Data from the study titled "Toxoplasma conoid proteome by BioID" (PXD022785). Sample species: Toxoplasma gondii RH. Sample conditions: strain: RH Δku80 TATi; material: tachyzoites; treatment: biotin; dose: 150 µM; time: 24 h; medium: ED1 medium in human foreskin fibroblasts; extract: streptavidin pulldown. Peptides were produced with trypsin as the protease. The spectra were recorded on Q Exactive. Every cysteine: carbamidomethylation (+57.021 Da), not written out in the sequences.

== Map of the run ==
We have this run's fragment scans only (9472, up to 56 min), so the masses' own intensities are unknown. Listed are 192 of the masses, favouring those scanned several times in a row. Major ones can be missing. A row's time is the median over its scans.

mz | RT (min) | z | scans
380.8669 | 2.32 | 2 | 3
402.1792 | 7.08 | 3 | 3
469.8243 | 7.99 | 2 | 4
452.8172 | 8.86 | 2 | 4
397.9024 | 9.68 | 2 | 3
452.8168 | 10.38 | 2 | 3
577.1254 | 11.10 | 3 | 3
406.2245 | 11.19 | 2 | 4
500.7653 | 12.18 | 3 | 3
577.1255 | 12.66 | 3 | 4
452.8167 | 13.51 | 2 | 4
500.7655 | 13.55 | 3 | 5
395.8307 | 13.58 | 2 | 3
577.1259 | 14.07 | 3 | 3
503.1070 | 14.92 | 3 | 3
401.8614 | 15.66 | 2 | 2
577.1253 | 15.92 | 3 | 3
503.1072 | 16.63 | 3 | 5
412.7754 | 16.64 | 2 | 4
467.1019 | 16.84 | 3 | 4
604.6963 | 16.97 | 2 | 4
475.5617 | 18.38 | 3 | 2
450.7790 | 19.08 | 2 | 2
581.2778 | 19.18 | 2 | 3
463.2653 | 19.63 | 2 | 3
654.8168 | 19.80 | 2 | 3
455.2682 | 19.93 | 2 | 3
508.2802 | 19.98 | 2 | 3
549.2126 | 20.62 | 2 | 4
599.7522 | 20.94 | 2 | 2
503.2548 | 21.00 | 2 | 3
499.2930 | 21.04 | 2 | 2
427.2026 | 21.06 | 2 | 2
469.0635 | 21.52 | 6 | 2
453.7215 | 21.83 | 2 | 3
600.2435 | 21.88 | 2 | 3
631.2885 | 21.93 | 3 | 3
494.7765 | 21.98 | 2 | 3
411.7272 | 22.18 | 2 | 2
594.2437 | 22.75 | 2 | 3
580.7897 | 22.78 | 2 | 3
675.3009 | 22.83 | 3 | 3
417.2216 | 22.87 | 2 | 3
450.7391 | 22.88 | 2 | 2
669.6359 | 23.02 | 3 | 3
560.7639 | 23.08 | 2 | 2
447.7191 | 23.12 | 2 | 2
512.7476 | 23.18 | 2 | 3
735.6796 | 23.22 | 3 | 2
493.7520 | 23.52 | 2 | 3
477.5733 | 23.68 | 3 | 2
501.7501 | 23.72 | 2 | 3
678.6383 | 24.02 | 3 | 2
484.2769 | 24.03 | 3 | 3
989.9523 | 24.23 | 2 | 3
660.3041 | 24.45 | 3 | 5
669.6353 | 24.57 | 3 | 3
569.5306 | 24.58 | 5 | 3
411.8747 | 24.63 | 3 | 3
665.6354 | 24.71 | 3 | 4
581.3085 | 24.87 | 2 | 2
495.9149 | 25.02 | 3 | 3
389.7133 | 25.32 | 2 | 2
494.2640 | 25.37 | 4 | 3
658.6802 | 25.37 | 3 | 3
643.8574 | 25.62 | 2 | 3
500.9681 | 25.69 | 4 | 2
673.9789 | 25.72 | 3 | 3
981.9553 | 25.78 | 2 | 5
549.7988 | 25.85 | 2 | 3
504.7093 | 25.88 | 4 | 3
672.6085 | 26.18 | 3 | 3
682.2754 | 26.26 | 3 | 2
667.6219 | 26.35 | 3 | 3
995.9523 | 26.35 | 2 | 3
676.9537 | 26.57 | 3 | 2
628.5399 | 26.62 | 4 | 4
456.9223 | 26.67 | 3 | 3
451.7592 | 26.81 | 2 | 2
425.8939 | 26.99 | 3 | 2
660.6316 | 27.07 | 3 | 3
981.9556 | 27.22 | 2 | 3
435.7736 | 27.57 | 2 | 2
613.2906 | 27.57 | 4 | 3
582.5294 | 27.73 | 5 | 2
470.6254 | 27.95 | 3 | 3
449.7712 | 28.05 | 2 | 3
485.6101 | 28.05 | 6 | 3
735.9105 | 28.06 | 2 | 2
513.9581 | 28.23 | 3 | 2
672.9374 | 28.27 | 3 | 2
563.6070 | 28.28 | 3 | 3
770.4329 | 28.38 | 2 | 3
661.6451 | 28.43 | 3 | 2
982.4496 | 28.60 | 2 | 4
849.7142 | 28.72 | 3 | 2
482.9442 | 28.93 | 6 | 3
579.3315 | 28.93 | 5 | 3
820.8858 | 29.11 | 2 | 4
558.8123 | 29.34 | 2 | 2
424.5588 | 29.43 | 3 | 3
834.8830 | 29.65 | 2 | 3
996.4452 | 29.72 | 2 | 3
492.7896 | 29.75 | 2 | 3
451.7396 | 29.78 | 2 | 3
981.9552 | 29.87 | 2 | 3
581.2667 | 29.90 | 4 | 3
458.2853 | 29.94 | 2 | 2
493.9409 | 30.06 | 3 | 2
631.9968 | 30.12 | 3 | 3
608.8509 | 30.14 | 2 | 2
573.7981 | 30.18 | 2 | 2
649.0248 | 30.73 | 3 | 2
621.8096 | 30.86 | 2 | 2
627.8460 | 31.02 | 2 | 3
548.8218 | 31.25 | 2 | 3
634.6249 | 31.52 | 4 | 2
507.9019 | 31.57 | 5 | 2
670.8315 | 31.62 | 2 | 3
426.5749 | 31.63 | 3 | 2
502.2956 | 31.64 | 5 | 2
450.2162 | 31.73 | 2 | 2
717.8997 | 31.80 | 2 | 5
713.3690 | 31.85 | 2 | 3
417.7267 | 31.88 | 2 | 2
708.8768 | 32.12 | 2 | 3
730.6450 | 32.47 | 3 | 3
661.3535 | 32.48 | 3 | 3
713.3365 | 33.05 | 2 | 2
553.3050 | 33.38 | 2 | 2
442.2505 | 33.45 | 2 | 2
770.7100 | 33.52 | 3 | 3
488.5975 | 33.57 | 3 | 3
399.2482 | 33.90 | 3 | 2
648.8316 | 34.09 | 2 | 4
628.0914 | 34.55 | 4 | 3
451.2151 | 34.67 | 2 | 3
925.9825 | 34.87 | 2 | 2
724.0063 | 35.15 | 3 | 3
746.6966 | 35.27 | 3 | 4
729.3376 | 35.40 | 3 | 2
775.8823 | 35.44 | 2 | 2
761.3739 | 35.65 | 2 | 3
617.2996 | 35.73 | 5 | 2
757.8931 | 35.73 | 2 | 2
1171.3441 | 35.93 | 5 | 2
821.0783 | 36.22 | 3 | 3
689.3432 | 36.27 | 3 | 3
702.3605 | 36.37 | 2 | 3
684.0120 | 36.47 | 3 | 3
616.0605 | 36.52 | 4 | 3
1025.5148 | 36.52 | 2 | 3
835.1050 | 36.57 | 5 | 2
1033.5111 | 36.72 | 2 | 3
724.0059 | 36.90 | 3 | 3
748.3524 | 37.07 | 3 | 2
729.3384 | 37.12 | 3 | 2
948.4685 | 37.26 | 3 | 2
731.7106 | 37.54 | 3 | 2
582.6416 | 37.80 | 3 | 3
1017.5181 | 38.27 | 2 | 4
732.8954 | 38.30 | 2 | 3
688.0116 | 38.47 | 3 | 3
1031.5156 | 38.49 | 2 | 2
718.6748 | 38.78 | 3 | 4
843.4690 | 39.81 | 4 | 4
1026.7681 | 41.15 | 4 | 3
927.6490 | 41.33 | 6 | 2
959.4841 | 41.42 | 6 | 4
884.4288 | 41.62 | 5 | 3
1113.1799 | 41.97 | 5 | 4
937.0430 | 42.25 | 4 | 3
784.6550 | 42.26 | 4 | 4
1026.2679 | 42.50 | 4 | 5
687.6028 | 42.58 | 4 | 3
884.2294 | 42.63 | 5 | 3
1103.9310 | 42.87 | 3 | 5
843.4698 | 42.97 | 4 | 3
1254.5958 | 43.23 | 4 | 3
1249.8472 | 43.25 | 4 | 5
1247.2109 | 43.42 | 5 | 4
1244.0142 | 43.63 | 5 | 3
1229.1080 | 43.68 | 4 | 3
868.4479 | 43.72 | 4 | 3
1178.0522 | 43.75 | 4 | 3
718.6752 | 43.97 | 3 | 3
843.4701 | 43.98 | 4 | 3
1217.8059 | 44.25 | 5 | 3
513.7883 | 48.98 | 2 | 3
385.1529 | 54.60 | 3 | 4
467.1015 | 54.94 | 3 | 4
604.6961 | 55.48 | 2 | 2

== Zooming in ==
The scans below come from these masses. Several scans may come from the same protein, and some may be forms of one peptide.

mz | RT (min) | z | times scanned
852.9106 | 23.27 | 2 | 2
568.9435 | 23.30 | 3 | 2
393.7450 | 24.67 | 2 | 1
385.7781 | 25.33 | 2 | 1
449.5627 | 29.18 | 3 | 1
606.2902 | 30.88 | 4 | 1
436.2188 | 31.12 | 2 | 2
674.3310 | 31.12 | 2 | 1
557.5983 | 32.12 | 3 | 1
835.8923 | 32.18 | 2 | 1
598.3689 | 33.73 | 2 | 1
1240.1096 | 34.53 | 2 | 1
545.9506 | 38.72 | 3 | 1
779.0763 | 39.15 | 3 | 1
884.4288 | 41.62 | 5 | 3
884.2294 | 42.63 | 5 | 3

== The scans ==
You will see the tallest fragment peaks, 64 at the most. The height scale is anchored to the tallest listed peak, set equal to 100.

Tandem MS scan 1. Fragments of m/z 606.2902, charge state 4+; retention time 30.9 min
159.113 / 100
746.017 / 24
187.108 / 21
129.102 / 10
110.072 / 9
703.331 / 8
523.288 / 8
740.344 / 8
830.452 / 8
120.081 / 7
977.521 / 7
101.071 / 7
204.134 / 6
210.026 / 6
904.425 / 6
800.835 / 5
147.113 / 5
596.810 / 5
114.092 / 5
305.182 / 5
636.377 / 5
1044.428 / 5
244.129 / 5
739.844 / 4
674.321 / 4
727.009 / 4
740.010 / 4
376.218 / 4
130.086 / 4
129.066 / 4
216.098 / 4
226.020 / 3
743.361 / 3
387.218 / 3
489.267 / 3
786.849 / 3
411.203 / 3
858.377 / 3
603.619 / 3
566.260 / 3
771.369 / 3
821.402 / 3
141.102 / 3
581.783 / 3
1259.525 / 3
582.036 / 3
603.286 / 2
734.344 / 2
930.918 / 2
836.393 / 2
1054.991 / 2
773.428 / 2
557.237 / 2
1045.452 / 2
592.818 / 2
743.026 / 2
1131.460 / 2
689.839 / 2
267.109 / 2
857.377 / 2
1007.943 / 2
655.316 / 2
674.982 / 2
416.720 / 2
Peak identities:
147.11 → y1
204.13 → y2
305.18 → y3
376.22 → y4
523.29 → y5
636.38 → y6
773.43 → y7
387.22 → y7^2
830.45 → y8
977.52 → y9
489.27 → y9^2
596.81 → y11^2
689.84 → y13^2
771.37 → y14^2
904.43 → y16^2
603.29 → y16^3
655.32 → y18^3
674.32 → y19^3
703.33 → y20^3
727.01 → y21^3
746.02 → y22^3
187.11 → b2
244.13 → b3
740.34 → b22^3
129.10 → y1-H2O
130.09 → y1-NH3
159.11 → a2
129.07 → internal-GA
216.10 → internal-SQ
267.11 → internal-HE
101.07 → immonium Q
110.07 → immonium H
120.08 → immonium F
603.62 → y16^3 iso1
Peptide: SVGASGGVHEYADSQFGHIFATGK (confidence 0.99)

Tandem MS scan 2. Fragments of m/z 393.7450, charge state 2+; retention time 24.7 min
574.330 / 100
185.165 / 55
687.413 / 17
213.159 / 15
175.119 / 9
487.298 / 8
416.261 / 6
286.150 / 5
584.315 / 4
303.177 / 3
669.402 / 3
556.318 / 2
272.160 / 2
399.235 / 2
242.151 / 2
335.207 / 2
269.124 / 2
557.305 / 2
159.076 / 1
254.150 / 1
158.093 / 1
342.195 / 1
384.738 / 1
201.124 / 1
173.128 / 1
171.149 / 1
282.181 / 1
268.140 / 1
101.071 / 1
Peak identities:
175.12 → y1
303.18 → y2
416.26 → y3
487.30 → y4
574.33 → y5
687.41 → y6
213.16 → b2
158.09 → y1-NH3
286.15 → y2-NH3
399.24 → y3-NH3
556.32 → y5-H2O
557.31 → y5-NH3
669.40 → y6-H2O
335.21 → y6-H2O^2
282.18 → b3-H2O
185.17 → a2
384.74 → precursor-H2O^2
159.08 → internal-SA
173.13 → internal-LS-CO
201.12 → internal-LS
242.15 → internal-LQ
254.15 → internal-LSA-H2O
272.16 → internal-LSA
101.07 → immonium Q
Peptide: VLSALQR (confidence 0.99)

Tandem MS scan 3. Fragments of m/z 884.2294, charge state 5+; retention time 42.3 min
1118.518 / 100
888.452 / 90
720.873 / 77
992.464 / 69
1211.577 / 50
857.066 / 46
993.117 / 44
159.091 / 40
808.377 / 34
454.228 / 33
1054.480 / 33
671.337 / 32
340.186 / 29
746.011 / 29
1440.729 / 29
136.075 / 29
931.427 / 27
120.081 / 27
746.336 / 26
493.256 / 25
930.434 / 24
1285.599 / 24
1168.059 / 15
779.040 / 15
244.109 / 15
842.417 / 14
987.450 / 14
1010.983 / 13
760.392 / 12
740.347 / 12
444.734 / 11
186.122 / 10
Peak identities:
1010.98 → y19^2
1054.48 → y20^2
1118.52 → y22^2
746.01 → y22^3
1168.06 → y23^2
779.04 → y23^3
1211.58 → y24^2
857.07 → y25^3
930.43 → y27^3
992.46 → y28^3
760.39 → b6
888.45 → b7
444.73 → b7^2
493.26 → b8^2
671.34 → b11^2
1440.73 → b12
720.87 → b12^2
842.42 → b14^2
186.12 → y2-H2O
340.19 → internal-PLE
454.23 → internal-PLEN
120.08 → immonium F
136.08 → immonium Y
159.09 → immonium W
Peptide: VDRLEFQPLENVWGYFSVGASGGVHEYADSQFGHIFATGK at M+2 (confidence 0.90)

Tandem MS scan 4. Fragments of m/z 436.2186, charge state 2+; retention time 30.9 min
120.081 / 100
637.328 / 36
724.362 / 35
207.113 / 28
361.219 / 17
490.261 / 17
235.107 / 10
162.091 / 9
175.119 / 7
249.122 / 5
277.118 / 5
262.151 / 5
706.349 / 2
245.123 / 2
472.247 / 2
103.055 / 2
Peak identities:
175.12 → y1
262.15 → y2
361.22 → y3
490.26 → y4
637.33 → y5
724.36 → y6
235.11 → b2
245.12 → y2-NH3
472.25 → y4-H2O
706.35 → y6-H2O
207.11 → a2
249.12 → internal-FE-CO
277.12 → internal-FE
120.08 → immonium F
Peptide: FSFEVSR (confidence 0.99)

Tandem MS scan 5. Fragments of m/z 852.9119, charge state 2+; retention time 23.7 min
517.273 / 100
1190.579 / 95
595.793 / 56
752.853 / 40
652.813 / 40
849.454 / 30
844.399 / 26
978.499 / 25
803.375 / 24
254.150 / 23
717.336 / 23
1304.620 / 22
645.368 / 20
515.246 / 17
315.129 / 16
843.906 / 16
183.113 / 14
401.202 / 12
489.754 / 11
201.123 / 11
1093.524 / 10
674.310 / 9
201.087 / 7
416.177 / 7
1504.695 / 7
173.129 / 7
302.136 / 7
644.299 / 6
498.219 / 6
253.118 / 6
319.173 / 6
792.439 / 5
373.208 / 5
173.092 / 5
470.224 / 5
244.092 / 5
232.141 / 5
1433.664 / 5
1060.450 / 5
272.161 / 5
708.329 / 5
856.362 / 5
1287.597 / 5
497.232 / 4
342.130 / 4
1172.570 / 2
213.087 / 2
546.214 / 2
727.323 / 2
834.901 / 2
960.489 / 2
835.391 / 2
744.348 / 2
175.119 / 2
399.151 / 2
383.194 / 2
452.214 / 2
Peak identities:
175.12 → y1
232.14 → y2
319.17 → y3
517.27 → y5
645.37 → y6
792.44 → y7
849.45 → y8
978.50 → y9
489.75 → y9^2
1093.52 → y10
1190.58 → y11
595.79 → y11^2
1304.62 → y12
652.81 → y12^2
1433.66 → y13
717.34 → y13^2
1504.70 → y14
752.85 → y14^2
803.38 → y15^2
201.12 → b2
272.16 → b3
401.20 → b4
515.25 → b5
727.32 → b7
856.36 → b8
1060.45 → b10
960.49 → y9-H2O
1172.57 → y11-H2O
1287.60 → y12-NH3
644.30 → y12-NH3^2
708.33 → y13-H2O^2
744.35 → y14-NH3^2
183.11 → b2-H2O
254.15 → b3-H2O
383.19 → b4-H2O
497.23 → b5-H2O
498.22 → b5-NH3
173.13 → a2
373.21 → a4
843.91 → precursor-H2O^2
844.40 → precursor-NH3^2
173.09 → internal-TA
201.09 → internal-AE
213.09 → internal-PD
244.09 → internal-EN
302.14 → internal-TAE
315.13 → internal-AEN
342.13 → internal-PDE
399.15 → internal-PDEG
416.18 → internal-TAEN
674.31 → internal-PDEGFK
Peptide: VTAENPDEGFKPTSGR (confidence 0.99)

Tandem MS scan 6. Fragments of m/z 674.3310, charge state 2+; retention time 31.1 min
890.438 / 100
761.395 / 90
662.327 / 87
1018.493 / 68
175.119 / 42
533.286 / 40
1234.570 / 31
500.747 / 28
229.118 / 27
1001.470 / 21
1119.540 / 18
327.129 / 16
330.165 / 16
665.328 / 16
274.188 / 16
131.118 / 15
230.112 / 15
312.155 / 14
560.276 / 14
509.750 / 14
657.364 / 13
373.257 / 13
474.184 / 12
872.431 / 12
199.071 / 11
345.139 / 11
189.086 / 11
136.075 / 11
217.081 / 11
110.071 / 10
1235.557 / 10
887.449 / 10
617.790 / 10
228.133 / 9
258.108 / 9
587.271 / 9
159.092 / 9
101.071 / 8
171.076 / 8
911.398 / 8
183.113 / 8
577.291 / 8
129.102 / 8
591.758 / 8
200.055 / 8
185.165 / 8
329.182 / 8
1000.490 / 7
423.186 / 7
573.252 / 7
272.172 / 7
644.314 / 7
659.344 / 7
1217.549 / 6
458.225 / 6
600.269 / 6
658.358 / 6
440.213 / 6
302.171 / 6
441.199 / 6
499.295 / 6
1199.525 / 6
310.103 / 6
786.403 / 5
Peak identities:
175.12 → y1
274.19 → y2
373.26 → y3
533.29 → y4
662.33 → y5
761.40 → y6
890.44 → y7
1018.49 → y8
509.75 → y8^2
1119.54 → y9
560.28 → y9^2
1234.57 → y10
617.79 → y10^2
229.12 → b2
330.17 → b3
458.23 → b4
587.27 → b5
644.31 → y5-H2O
872.43 → y7-H2O
1000.49 → y8-H2O
1001.47 → y8-NH3
500.75 → y8-H2O^2
1217.55 → y10-NH3
312.16 → b3-H2O
440.21 → b4-H2O
441.20 → b4-NH3
302.17 → a3
665.33 → precursor-H2O^2
189.09 → internal-N[+0.9840]T-CO
199.07 → internal-N[+0.9840]T-H2O
217.08 → internal-N[+0.9840]T
230.11 → internal-TQ
258.11 → internal-QE
327.13 → internal-N[+0.9840]TQ-H2O
345.14 → internal-N[+0.9840]TQ
474.18 → internal-N[+0.9840]TQE
101.07 → immonium Q
Peptide: LN[+0.9840]TQEVECVVR (confidence 0.99)

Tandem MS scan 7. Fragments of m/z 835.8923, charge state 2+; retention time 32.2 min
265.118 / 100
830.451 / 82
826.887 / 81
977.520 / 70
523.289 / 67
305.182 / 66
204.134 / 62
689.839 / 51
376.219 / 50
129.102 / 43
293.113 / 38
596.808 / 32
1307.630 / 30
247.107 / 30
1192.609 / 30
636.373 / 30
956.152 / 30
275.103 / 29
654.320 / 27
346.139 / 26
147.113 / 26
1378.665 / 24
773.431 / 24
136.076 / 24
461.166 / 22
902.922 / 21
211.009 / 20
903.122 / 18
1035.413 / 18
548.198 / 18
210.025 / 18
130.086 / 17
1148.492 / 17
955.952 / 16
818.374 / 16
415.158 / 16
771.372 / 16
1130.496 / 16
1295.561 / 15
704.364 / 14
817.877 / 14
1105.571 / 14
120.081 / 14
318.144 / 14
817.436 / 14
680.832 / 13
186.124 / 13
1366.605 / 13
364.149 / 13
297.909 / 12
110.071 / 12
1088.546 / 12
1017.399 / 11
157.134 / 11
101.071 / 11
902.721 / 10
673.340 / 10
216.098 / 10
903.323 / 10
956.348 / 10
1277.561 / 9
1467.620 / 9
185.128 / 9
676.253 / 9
Relative to scan 1, this peptide measures about 751.36 Da lighter. Recurring here: that scan's y5, y6, y7, y8, y9, y11^2, y13^2 and y14^2.
Peak identities:
147.11 → y1
204.13 → y2
305.18 → y3
376.22 → y4
523.29 → y5
636.37 → y6
773.43 → y7
830.45 → y8
977.52 → y9
1105.57 → y10
1192.61 → y11
596.81 → y11^2
1307.63 → y12
654.32 → y12^2
1378.67 → y13
689.84 → y13^2
771.37 → y14^2
293.11 → b2
364.15 → b3
1035.41 → b9
1148.49 → b10
1295.56 → b11
1366.61 → b12
129.10 → y1-H2O
130.09 → y1-NH3
186.12 → y2-H2O
1088.55 → y10-NH3
680.83 → y13-H2O^2
275.10 → b2-H2O
346.14 → b3-H2O
461.17 → b4-H2O
548.20 → b5-H2O
676.25 → b6-H2O
1017.40 → b9-H2O
1130.50 → b10-H2O
1277.56 → b11-H2O
265.12 → a2
826.89 → precursor-H2O^2
216.10 → internal-SQ
101.07 → immonium Q
110.07 → immonium H
120.08 → immonium F
136.08 → immonium Y
Peptide: EYADSQFGHIFATGK (confidence 0.99)

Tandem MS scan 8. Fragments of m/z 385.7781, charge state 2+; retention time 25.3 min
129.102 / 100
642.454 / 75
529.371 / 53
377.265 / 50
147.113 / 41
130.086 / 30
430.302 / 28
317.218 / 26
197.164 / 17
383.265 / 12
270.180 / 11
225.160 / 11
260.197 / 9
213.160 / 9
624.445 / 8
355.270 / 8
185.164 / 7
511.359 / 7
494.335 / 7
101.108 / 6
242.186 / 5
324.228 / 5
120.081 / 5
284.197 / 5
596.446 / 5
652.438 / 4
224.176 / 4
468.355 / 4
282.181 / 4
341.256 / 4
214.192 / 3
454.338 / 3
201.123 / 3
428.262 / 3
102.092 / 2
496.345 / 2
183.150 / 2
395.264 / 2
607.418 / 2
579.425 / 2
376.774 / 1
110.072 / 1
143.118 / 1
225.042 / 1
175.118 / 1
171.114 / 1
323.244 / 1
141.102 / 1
Peak identities:
147.11 → y1
260.20 → y2
317.22 → y3
430.30 → y4
529.37 → y5
642.45 → y6
242.19 → b2
341.26 → b3
454.34 → b4
511.36 → b5
624.45 → b6
129.10 → y1-H2O
130.09 → y1-NH3
224.18 → b2-H2O
225.16 → b2-NH3
323.24 → b3-H2O
324.23 → b3-NH3
494.34 → b5-NH3
607.42 → b6-NH3
101.11 → a1
214.19 → a2
596.45 → a6
376.77 → precursor-H2O^2
377.27 → precursor-NH3^2
143.12 → internal-LG-CO
171.11 → internal-LG
185.16 → internal-LV-CO
213.16 → internal-LV
270.18 → internal-VLG
284.20 → internal-LGL
383.27 → internal-LVLG
Peptide: KLVLGLK (confidence 0.99)

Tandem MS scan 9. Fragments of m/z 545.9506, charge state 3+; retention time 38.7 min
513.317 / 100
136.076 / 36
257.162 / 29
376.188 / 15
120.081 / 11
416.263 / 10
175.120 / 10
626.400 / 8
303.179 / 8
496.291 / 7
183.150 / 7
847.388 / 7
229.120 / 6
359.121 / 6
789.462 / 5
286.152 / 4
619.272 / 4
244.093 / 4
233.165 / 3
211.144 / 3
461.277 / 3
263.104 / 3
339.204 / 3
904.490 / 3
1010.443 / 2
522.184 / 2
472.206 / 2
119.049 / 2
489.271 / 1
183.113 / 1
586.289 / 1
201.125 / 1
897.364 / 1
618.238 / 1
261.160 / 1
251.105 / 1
Peak identities:
175.12 → y1
303.18 → y2
416.26 → y3
513.32 → y4
257.16 → y4^2
626.40 → y5
789.46 → y6
904.49 → y7
229.12 → b2
376.19 → b3
489.27 → b4
847.39 → b7
1010.44 → b8
286.15 → y2-NH3
496.29 → y4-NH3
586.29 → b5-NH3
201.13 → a2
461.28 → a4
183.15 → internal-LP-CO
211.14 → internal-LP
233.17 → internal-FI-CO
244.09 → internal-NE
261.16 → internal-FI
263.10 → internal-DF
339.20 → internal-PIQ
359.12 → internal-NED
472.21 → internal-INED
522.18 → internal-NEDY
120.08 → immonium F
136.08 → immonium Y
Peptide: IDFINEDYLPIQR (confidence 0.99)

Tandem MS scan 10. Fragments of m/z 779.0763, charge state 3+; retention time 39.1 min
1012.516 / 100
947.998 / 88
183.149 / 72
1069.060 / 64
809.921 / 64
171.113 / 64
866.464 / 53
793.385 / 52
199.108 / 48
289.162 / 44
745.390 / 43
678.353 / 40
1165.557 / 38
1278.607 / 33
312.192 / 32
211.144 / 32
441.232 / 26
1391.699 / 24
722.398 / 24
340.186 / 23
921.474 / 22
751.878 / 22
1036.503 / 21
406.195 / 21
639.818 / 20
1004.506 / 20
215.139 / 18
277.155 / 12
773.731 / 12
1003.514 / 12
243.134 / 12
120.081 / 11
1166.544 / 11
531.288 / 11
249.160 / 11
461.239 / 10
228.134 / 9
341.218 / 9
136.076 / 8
Peak identities:
289.16 → y2
531.29 → y4
678.35 → y5
793.39 → y6
921.47 → y7
461.24 → y7^2
1036.50 → y8
1165.56 → y9
639.82 → y10^2
1391.70 → y11
809.92 → y13^2
866.46 → y14^2
948.00 → y15^2
1012.52 → y16^2
1069.06 → y17^2
745.39 → y18^3
199.11 → b2
312.19 → b3
441.23 → b4
751.88 → y12-NH3^2
1003.51 → y16-H2O^2
171.11 → a2
183.15 → internal-PI-CO
211.14 → internal-PI
215.14 → internal-IE-CO
228.13 → internal-VQ
243.13 → internal-IE
249.16 → internal-YL-CO
277.16 → internal-YL
340.19 → internal-PIE
341.22 → internal-LVQ
406.20 → internal-IEY
120.08 → immonium F
136.08 → immonium Y
Peptide: TPIEYLVQLLEDKDFIENR (confidence 0.99)

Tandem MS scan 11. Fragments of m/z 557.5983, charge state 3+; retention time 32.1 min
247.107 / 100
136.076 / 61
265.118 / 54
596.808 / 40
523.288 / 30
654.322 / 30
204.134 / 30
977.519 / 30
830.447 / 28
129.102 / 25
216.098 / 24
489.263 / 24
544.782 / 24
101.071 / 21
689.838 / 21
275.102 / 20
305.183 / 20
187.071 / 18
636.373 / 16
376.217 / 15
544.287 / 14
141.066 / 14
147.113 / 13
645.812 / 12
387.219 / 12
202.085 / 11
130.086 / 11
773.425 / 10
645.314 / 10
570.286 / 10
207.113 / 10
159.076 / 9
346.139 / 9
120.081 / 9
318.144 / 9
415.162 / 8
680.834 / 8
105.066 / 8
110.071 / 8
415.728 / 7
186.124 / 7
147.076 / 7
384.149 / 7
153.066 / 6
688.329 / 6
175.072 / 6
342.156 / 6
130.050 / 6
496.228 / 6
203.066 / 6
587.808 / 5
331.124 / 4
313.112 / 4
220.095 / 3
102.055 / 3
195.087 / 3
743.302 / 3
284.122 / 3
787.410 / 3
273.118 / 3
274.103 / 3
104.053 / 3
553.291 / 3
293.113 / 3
The same neutral mass as scan 7, at another charge and at about the same time. The peaks in common include that scan's y5, y6, y7, y8, y9, y11^2, y12^2 and y13^2.
Peak identities:
147.11 → y1
204.13 → y2
305.18 → y3
376.22 → y4
523.29 → y5
636.37 → y6
773.43 → y7
387.22 → y7^2
830.45 → y8
415.73 → y8^2
977.52 → y9
489.26 → y9^2
553.29 → y10^2
596.81 → y11^2
654.32 → y12^2
689.84 → y13^2
293.11 → b2
129.10 → y1-H2O
130.09 → y1-NH3
186.12 → y2-H2O
544.29 → y10-H2O^2
544.78 → y10-NH3^2
587.81 → y11-H2O^2
645.31 → y12-H2O^2
645.81 → y12-NH3^2
680.83 → y13-H2O^2
275.10 → b2-H2O
346.14 → b3-H2O
102.06 → a1
265.12 → a2
141.07 → internal-TG-H2O
159.08 → internal-TG
175.07 → internal-DS-CO
187.07 → internal-AD
195.09 → internal-GH
203.07 → internal-DS
216.10 → internal-SQ
274.10 → internal-ADS
313.11 → internal-DSQ-H2O
331.12 → internal-DSQ
342.16 → internal-FGH
101.07 → immonium Q
110.07 → immonium H
120.08 → immonium F
136.08 → immonium Y
Peptide: EYADSQFGHIFATGK (confidence 0.99)

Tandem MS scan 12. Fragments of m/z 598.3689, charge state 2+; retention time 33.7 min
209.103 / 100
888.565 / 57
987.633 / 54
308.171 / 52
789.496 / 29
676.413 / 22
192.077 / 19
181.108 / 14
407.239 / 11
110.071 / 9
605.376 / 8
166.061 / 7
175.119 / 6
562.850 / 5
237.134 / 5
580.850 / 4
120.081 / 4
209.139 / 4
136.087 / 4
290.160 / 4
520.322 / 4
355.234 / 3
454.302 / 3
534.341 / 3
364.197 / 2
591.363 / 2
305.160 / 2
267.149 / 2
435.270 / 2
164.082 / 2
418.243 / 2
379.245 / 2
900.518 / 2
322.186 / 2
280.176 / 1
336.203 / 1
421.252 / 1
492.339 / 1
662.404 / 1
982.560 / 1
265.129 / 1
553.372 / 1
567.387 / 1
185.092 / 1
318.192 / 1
Peak identities:
175.12 → y1
322.19 → y2
435.27 → y3
534.34 → y4
605.38 → y5
676.41 → y6
789.50 → y7
888.57 → y8
987.63 → y9
562.85 → y10^2
209.10 → b2
308.17 → b3
407.24 → b4
520.32 → b5
591.36 → b6
662.40 → b7
305.16 → y2-NH3
418.24 → y3-NH3
290.16 → b3-H2O
181.11 → a2
280.18 → a3
379.25 → a4
209.14 → internal-HV-CO
237.13 → internal-HV
336.20 → internal-HVV
355.23 → internal-VLAA
110.07 → immonium H
120.08 → immonium F
Peptide: AHVVLAAVLFR (confidence 0.99)

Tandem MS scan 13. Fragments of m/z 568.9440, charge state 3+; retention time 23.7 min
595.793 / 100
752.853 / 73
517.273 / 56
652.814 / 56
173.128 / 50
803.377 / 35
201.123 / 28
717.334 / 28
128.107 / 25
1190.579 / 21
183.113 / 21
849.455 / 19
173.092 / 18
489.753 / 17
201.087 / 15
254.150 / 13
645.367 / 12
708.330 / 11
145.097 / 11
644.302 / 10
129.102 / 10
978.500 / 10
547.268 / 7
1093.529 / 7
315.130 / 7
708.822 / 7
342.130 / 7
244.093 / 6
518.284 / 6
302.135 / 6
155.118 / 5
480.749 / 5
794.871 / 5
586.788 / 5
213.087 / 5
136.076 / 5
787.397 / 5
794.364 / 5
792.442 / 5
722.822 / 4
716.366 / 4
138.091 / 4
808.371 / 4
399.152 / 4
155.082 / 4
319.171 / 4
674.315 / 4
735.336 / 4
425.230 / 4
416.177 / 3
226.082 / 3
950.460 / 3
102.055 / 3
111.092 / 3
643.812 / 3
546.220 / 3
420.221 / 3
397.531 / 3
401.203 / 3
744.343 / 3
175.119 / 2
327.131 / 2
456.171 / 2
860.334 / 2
Same neutral mass as scan 5, in a different charge state and at about the same time. Shared peaks include that scan's y9^2, y10, y11, y11^2, y12^2, y13^2, y14^2 and y15^2.
Peak identities:
175.12 → y1
319.17 → y3
420.22 → y4
517.27 → y5
645.37 → y6
792.44 → y7
849.46 → y8
425.23 → y8^2
978.50 → y9
489.75 → y9^2
1093.53 → y10
547.27 → y10^2
1190.58 → y11
595.79 → y11^2
652.81 → y12^2
717.33 → y13^2
752.85 → y14^2
803.38 → y15^2
201.12 → b2
401.20 → b4
480.75 → y9-H2O^2
586.79 → y11-H2O^2
643.81 → y12-H2O^2
644.30 → y12-NH3^2
708.33 → y13-H2O^2
708.82 → y13-NH3^2
744.34 → y14-NH3^2
794.87 → y15-NH3^2
183.11 → b2-H2O
254.15 → b3-H2O
173.13 → a2
145.10 → internal-TA-CO
155.08 → internal-TA-H2O
173.09 → internal-TA
201.09 → internal-AE
213.09 → internal-PD
226.08 → internal-EN-H2O
244.09 → internal-EN
302.14 → internal-TAE
315.13 → internal-AEN
327.13 → internal-NPD
342.13 → internal-PDE
399.15 → internal-PDEG
416.18 → internal-TAEN
456.17 → internal-ENPD
546.22 → internal-PDEGF
674.32 → internal-PDEGFK
102.06 → immonium E
Peptide: VTAENPDEGFKPTSGR (confidence 0.99)

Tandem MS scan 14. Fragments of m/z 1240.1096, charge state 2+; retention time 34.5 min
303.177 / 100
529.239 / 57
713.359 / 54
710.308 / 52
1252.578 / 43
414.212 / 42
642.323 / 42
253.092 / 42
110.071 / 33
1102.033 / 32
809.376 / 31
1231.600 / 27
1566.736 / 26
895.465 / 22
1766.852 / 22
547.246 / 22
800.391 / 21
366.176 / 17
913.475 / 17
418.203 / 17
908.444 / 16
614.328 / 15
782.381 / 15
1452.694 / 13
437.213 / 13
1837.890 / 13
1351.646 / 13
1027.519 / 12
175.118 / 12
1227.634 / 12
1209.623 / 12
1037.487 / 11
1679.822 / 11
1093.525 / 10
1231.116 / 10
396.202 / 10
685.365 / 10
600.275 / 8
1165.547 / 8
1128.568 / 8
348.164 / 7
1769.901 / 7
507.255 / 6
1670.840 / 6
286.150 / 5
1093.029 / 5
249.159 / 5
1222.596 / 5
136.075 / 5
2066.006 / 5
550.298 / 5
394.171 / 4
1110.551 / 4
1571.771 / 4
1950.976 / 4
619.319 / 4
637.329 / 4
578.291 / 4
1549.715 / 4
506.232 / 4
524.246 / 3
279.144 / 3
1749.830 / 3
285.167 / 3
Peak identities:
175.12 → y1
303.18 → y2
418.20 → y3
547.25 → y4
710.31 → y5
809.38 → y6
908.44 → y7
1037.49 → y8
1165.55 → y9
1252.58 → y10
1351.65 → y11
1452.69 → y12
1566.74 → y13
1679.82 → y14
1766.85 → y15
1837.89 → y16
1950.98 → y17
2066.01 → y18
1102.03 → y19^2
414.21 → b3
529.24 → b4
642.32 → b5
713.36 → b6
800.39 → b7
913.48 → b8
1027.52 → b9
1128.57 → b10
1227.63 → b11
1571.77 → b14
1670.84 → b15
1769.90 → b16
285.17 → y2-H2O
286.15 → y2-NH3
1549.72 → y13-NH3
1749.83 → y15-NH3
1093.03 → y19-H2O^2
1093.53 → y19-NH3^2
396.20 → b3-H2O
782.38 → b7-H2O
895.47 → b8-H2O
1110.55 → b10-H2O
1209.62 → b11-H2O
249.16 → a2
614.33 → a5
685.37 → a6
1231.60 → precursor-NH3^2
253.09 → internal-HD
366.18 → internal-IHD
437.21 → internal-HDLA
110.07 → immonium H
136.08 → immonium Y
Peptide: YIHDLASLNTVSQEVVYEDQR (confidence 0.99)

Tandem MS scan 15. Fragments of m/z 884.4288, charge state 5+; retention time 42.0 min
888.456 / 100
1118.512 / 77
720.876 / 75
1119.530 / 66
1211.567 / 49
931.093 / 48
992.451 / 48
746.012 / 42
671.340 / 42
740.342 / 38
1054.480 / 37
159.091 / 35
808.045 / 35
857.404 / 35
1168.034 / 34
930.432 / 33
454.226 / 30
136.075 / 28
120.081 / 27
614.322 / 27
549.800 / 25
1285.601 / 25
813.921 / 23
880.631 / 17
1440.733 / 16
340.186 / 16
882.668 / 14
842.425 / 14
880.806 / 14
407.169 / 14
Peak identities:
1054.48 → y20^2
1118.51 → y22^2
746.01 → y22^3
1168.03 → y23^2
1211.57 → y24^2
808.05 → y24^3
930.43 → y27^3
992.45 → y28^3
888.46 → b7
549.80 → b9^2
614.32 → b10^2
671.34 → b11^2
1440.73 → b12
720.88 → b12^2
813.92 → b13^2
842.43 → b14^2
340.19 → internal-PLE
407.17 → internal-WGY
454.23 → internal-PLEN
120.08 → immonium F
136.08 → immonium Y
159.09 → immonium W
Peptide: VDRLEFQPLENVWGYFSVGASGGVHEYADSQFGHIFATGK at M+3 (confidence 0.90)

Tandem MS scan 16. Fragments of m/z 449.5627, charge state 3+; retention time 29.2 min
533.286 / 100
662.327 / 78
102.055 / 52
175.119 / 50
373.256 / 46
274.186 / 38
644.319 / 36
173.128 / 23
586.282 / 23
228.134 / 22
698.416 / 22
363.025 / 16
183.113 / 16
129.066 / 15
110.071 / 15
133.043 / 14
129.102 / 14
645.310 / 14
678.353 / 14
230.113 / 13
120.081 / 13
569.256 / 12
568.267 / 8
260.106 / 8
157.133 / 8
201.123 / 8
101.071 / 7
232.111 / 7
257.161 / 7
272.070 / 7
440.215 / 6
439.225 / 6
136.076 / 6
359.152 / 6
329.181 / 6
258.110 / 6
Relative to scan 6, this peptide measures about 0.98 Da lighter. Recurring here: that scan's y1, y2, y3, y4 and y5. Moved by the same mass: that scan's b2 to 228.13, b3 to 329.18, b5 to 586.28.
Peak identities:
175.12 → y1
274.19 → y2
373.26 → y3
533.29 → y4
662.33 → y5
228.13 → b2
329.18 → b3
586.28 → b5
257.16 → y2-NH3
644.32 → y5-H2O
439.23 → b4-H2O
440.22 → b4-NH3
568.27 → b5-H2O
569.26 → b5-NH3
230.11 → internal-TQ
232.11 → internal-CV-CO
258.11 → internal-QE
260.11 → internal-CV
359.15 → internal-TQE
101.07 → immonium Q
102.06 → immonium E
133.04 → immonium C(cam)
Peptide: LNTQEVECVVR (confidence 0.99)

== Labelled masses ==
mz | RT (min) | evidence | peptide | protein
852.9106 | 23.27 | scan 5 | VTAENPDEGFKPTSGR | Acetyl-CoA carboxylase ACC1 (A0A7J6KFZ0)
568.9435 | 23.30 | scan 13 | VTAENPDEGFKPTSGR | Acetyl-CoA carboxylase ACC1 (A0A7J6KFZ0)
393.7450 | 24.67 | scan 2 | VLSALQR | Acetyl-CoA carboxylase ACC1 (A0A7J6KFZ0)
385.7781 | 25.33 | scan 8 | KLVLGLK | Acetyl-CoA carboxylase ACC1 (A0A7J6KFZ0)
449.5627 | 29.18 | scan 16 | LNTQEVECVVR | Acetyl-CoA carboxylase ACC1 (A0A7J6KFZ0)
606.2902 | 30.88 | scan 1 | SVGASGGVHEYADSQFGHIFATGK | Acetyl-CoA carboxylase ACC1 (A0A7J6KFZ0)
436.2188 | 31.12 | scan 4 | FSFEVSR | Acetyl-CoA carboxylase ACC1 (A0A7J6KFZ0)
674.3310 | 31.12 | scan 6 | LN[+0.9840]TQEVECVVR | Acetyl-CoA carboxylase ACC1 (A0A7J6KFZ0)
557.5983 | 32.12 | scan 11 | EYADSQFGHIFATGK | Acetyl-CoA carboxylase ACC1 (A0A7J6KFZ0)
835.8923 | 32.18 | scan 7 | EYADSQFGHIFATGK | Acetyl-CoA carboxylase ACC1 (A0A7J6KFZ0)
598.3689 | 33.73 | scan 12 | AHVVLAAVLFR | Acetyl-CoA carboxylase ACC1 (A0A7J6KFZ0)
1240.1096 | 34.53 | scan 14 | YIHDLASLNTVSQEVVYEDQR | Acetyl-CoA carboxylase ACC1 (A0A7J6KFZ0)
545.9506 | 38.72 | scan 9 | IDFINEDYLPIQR | Acetyl-CoA carboxylase ACC1 (A0A7J6KFZ0)
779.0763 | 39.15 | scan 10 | TPIEYLVQLLEDKDFIENR | Acetyl-CoA carboxylase ACC1 (A0A7J6KFZ0)
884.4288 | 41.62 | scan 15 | VDRLEFQPLENVWGYFSVGASGGVHEYADSQFGHIFATGK at M+3 | Acetyl-CoA carboxylase ACC1 (A0A7J6KFZ0)
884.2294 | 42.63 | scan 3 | VDRLEFQPLENVWGYFSVGASGGVHEYADSQFGHIFATGK at M+2 | Acetyl-CoA carboxylase ACC1 (A0A7J6KFZ0)

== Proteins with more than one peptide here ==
- Scans 1, 2, 3, 4, 5, 6, 7, 8, 9, 10, 11, 12, 13, 14, 15 and 16: 12 peptides of Acetyl-CoA carboxylase ACC1 (TGRH88_000360, A0A7J6KFZ0). These scans cover residues 694-706, 713-768, 776-782, 792-810, 834-844, 856-862, 866-893 and 903-913 of its 2600 residues.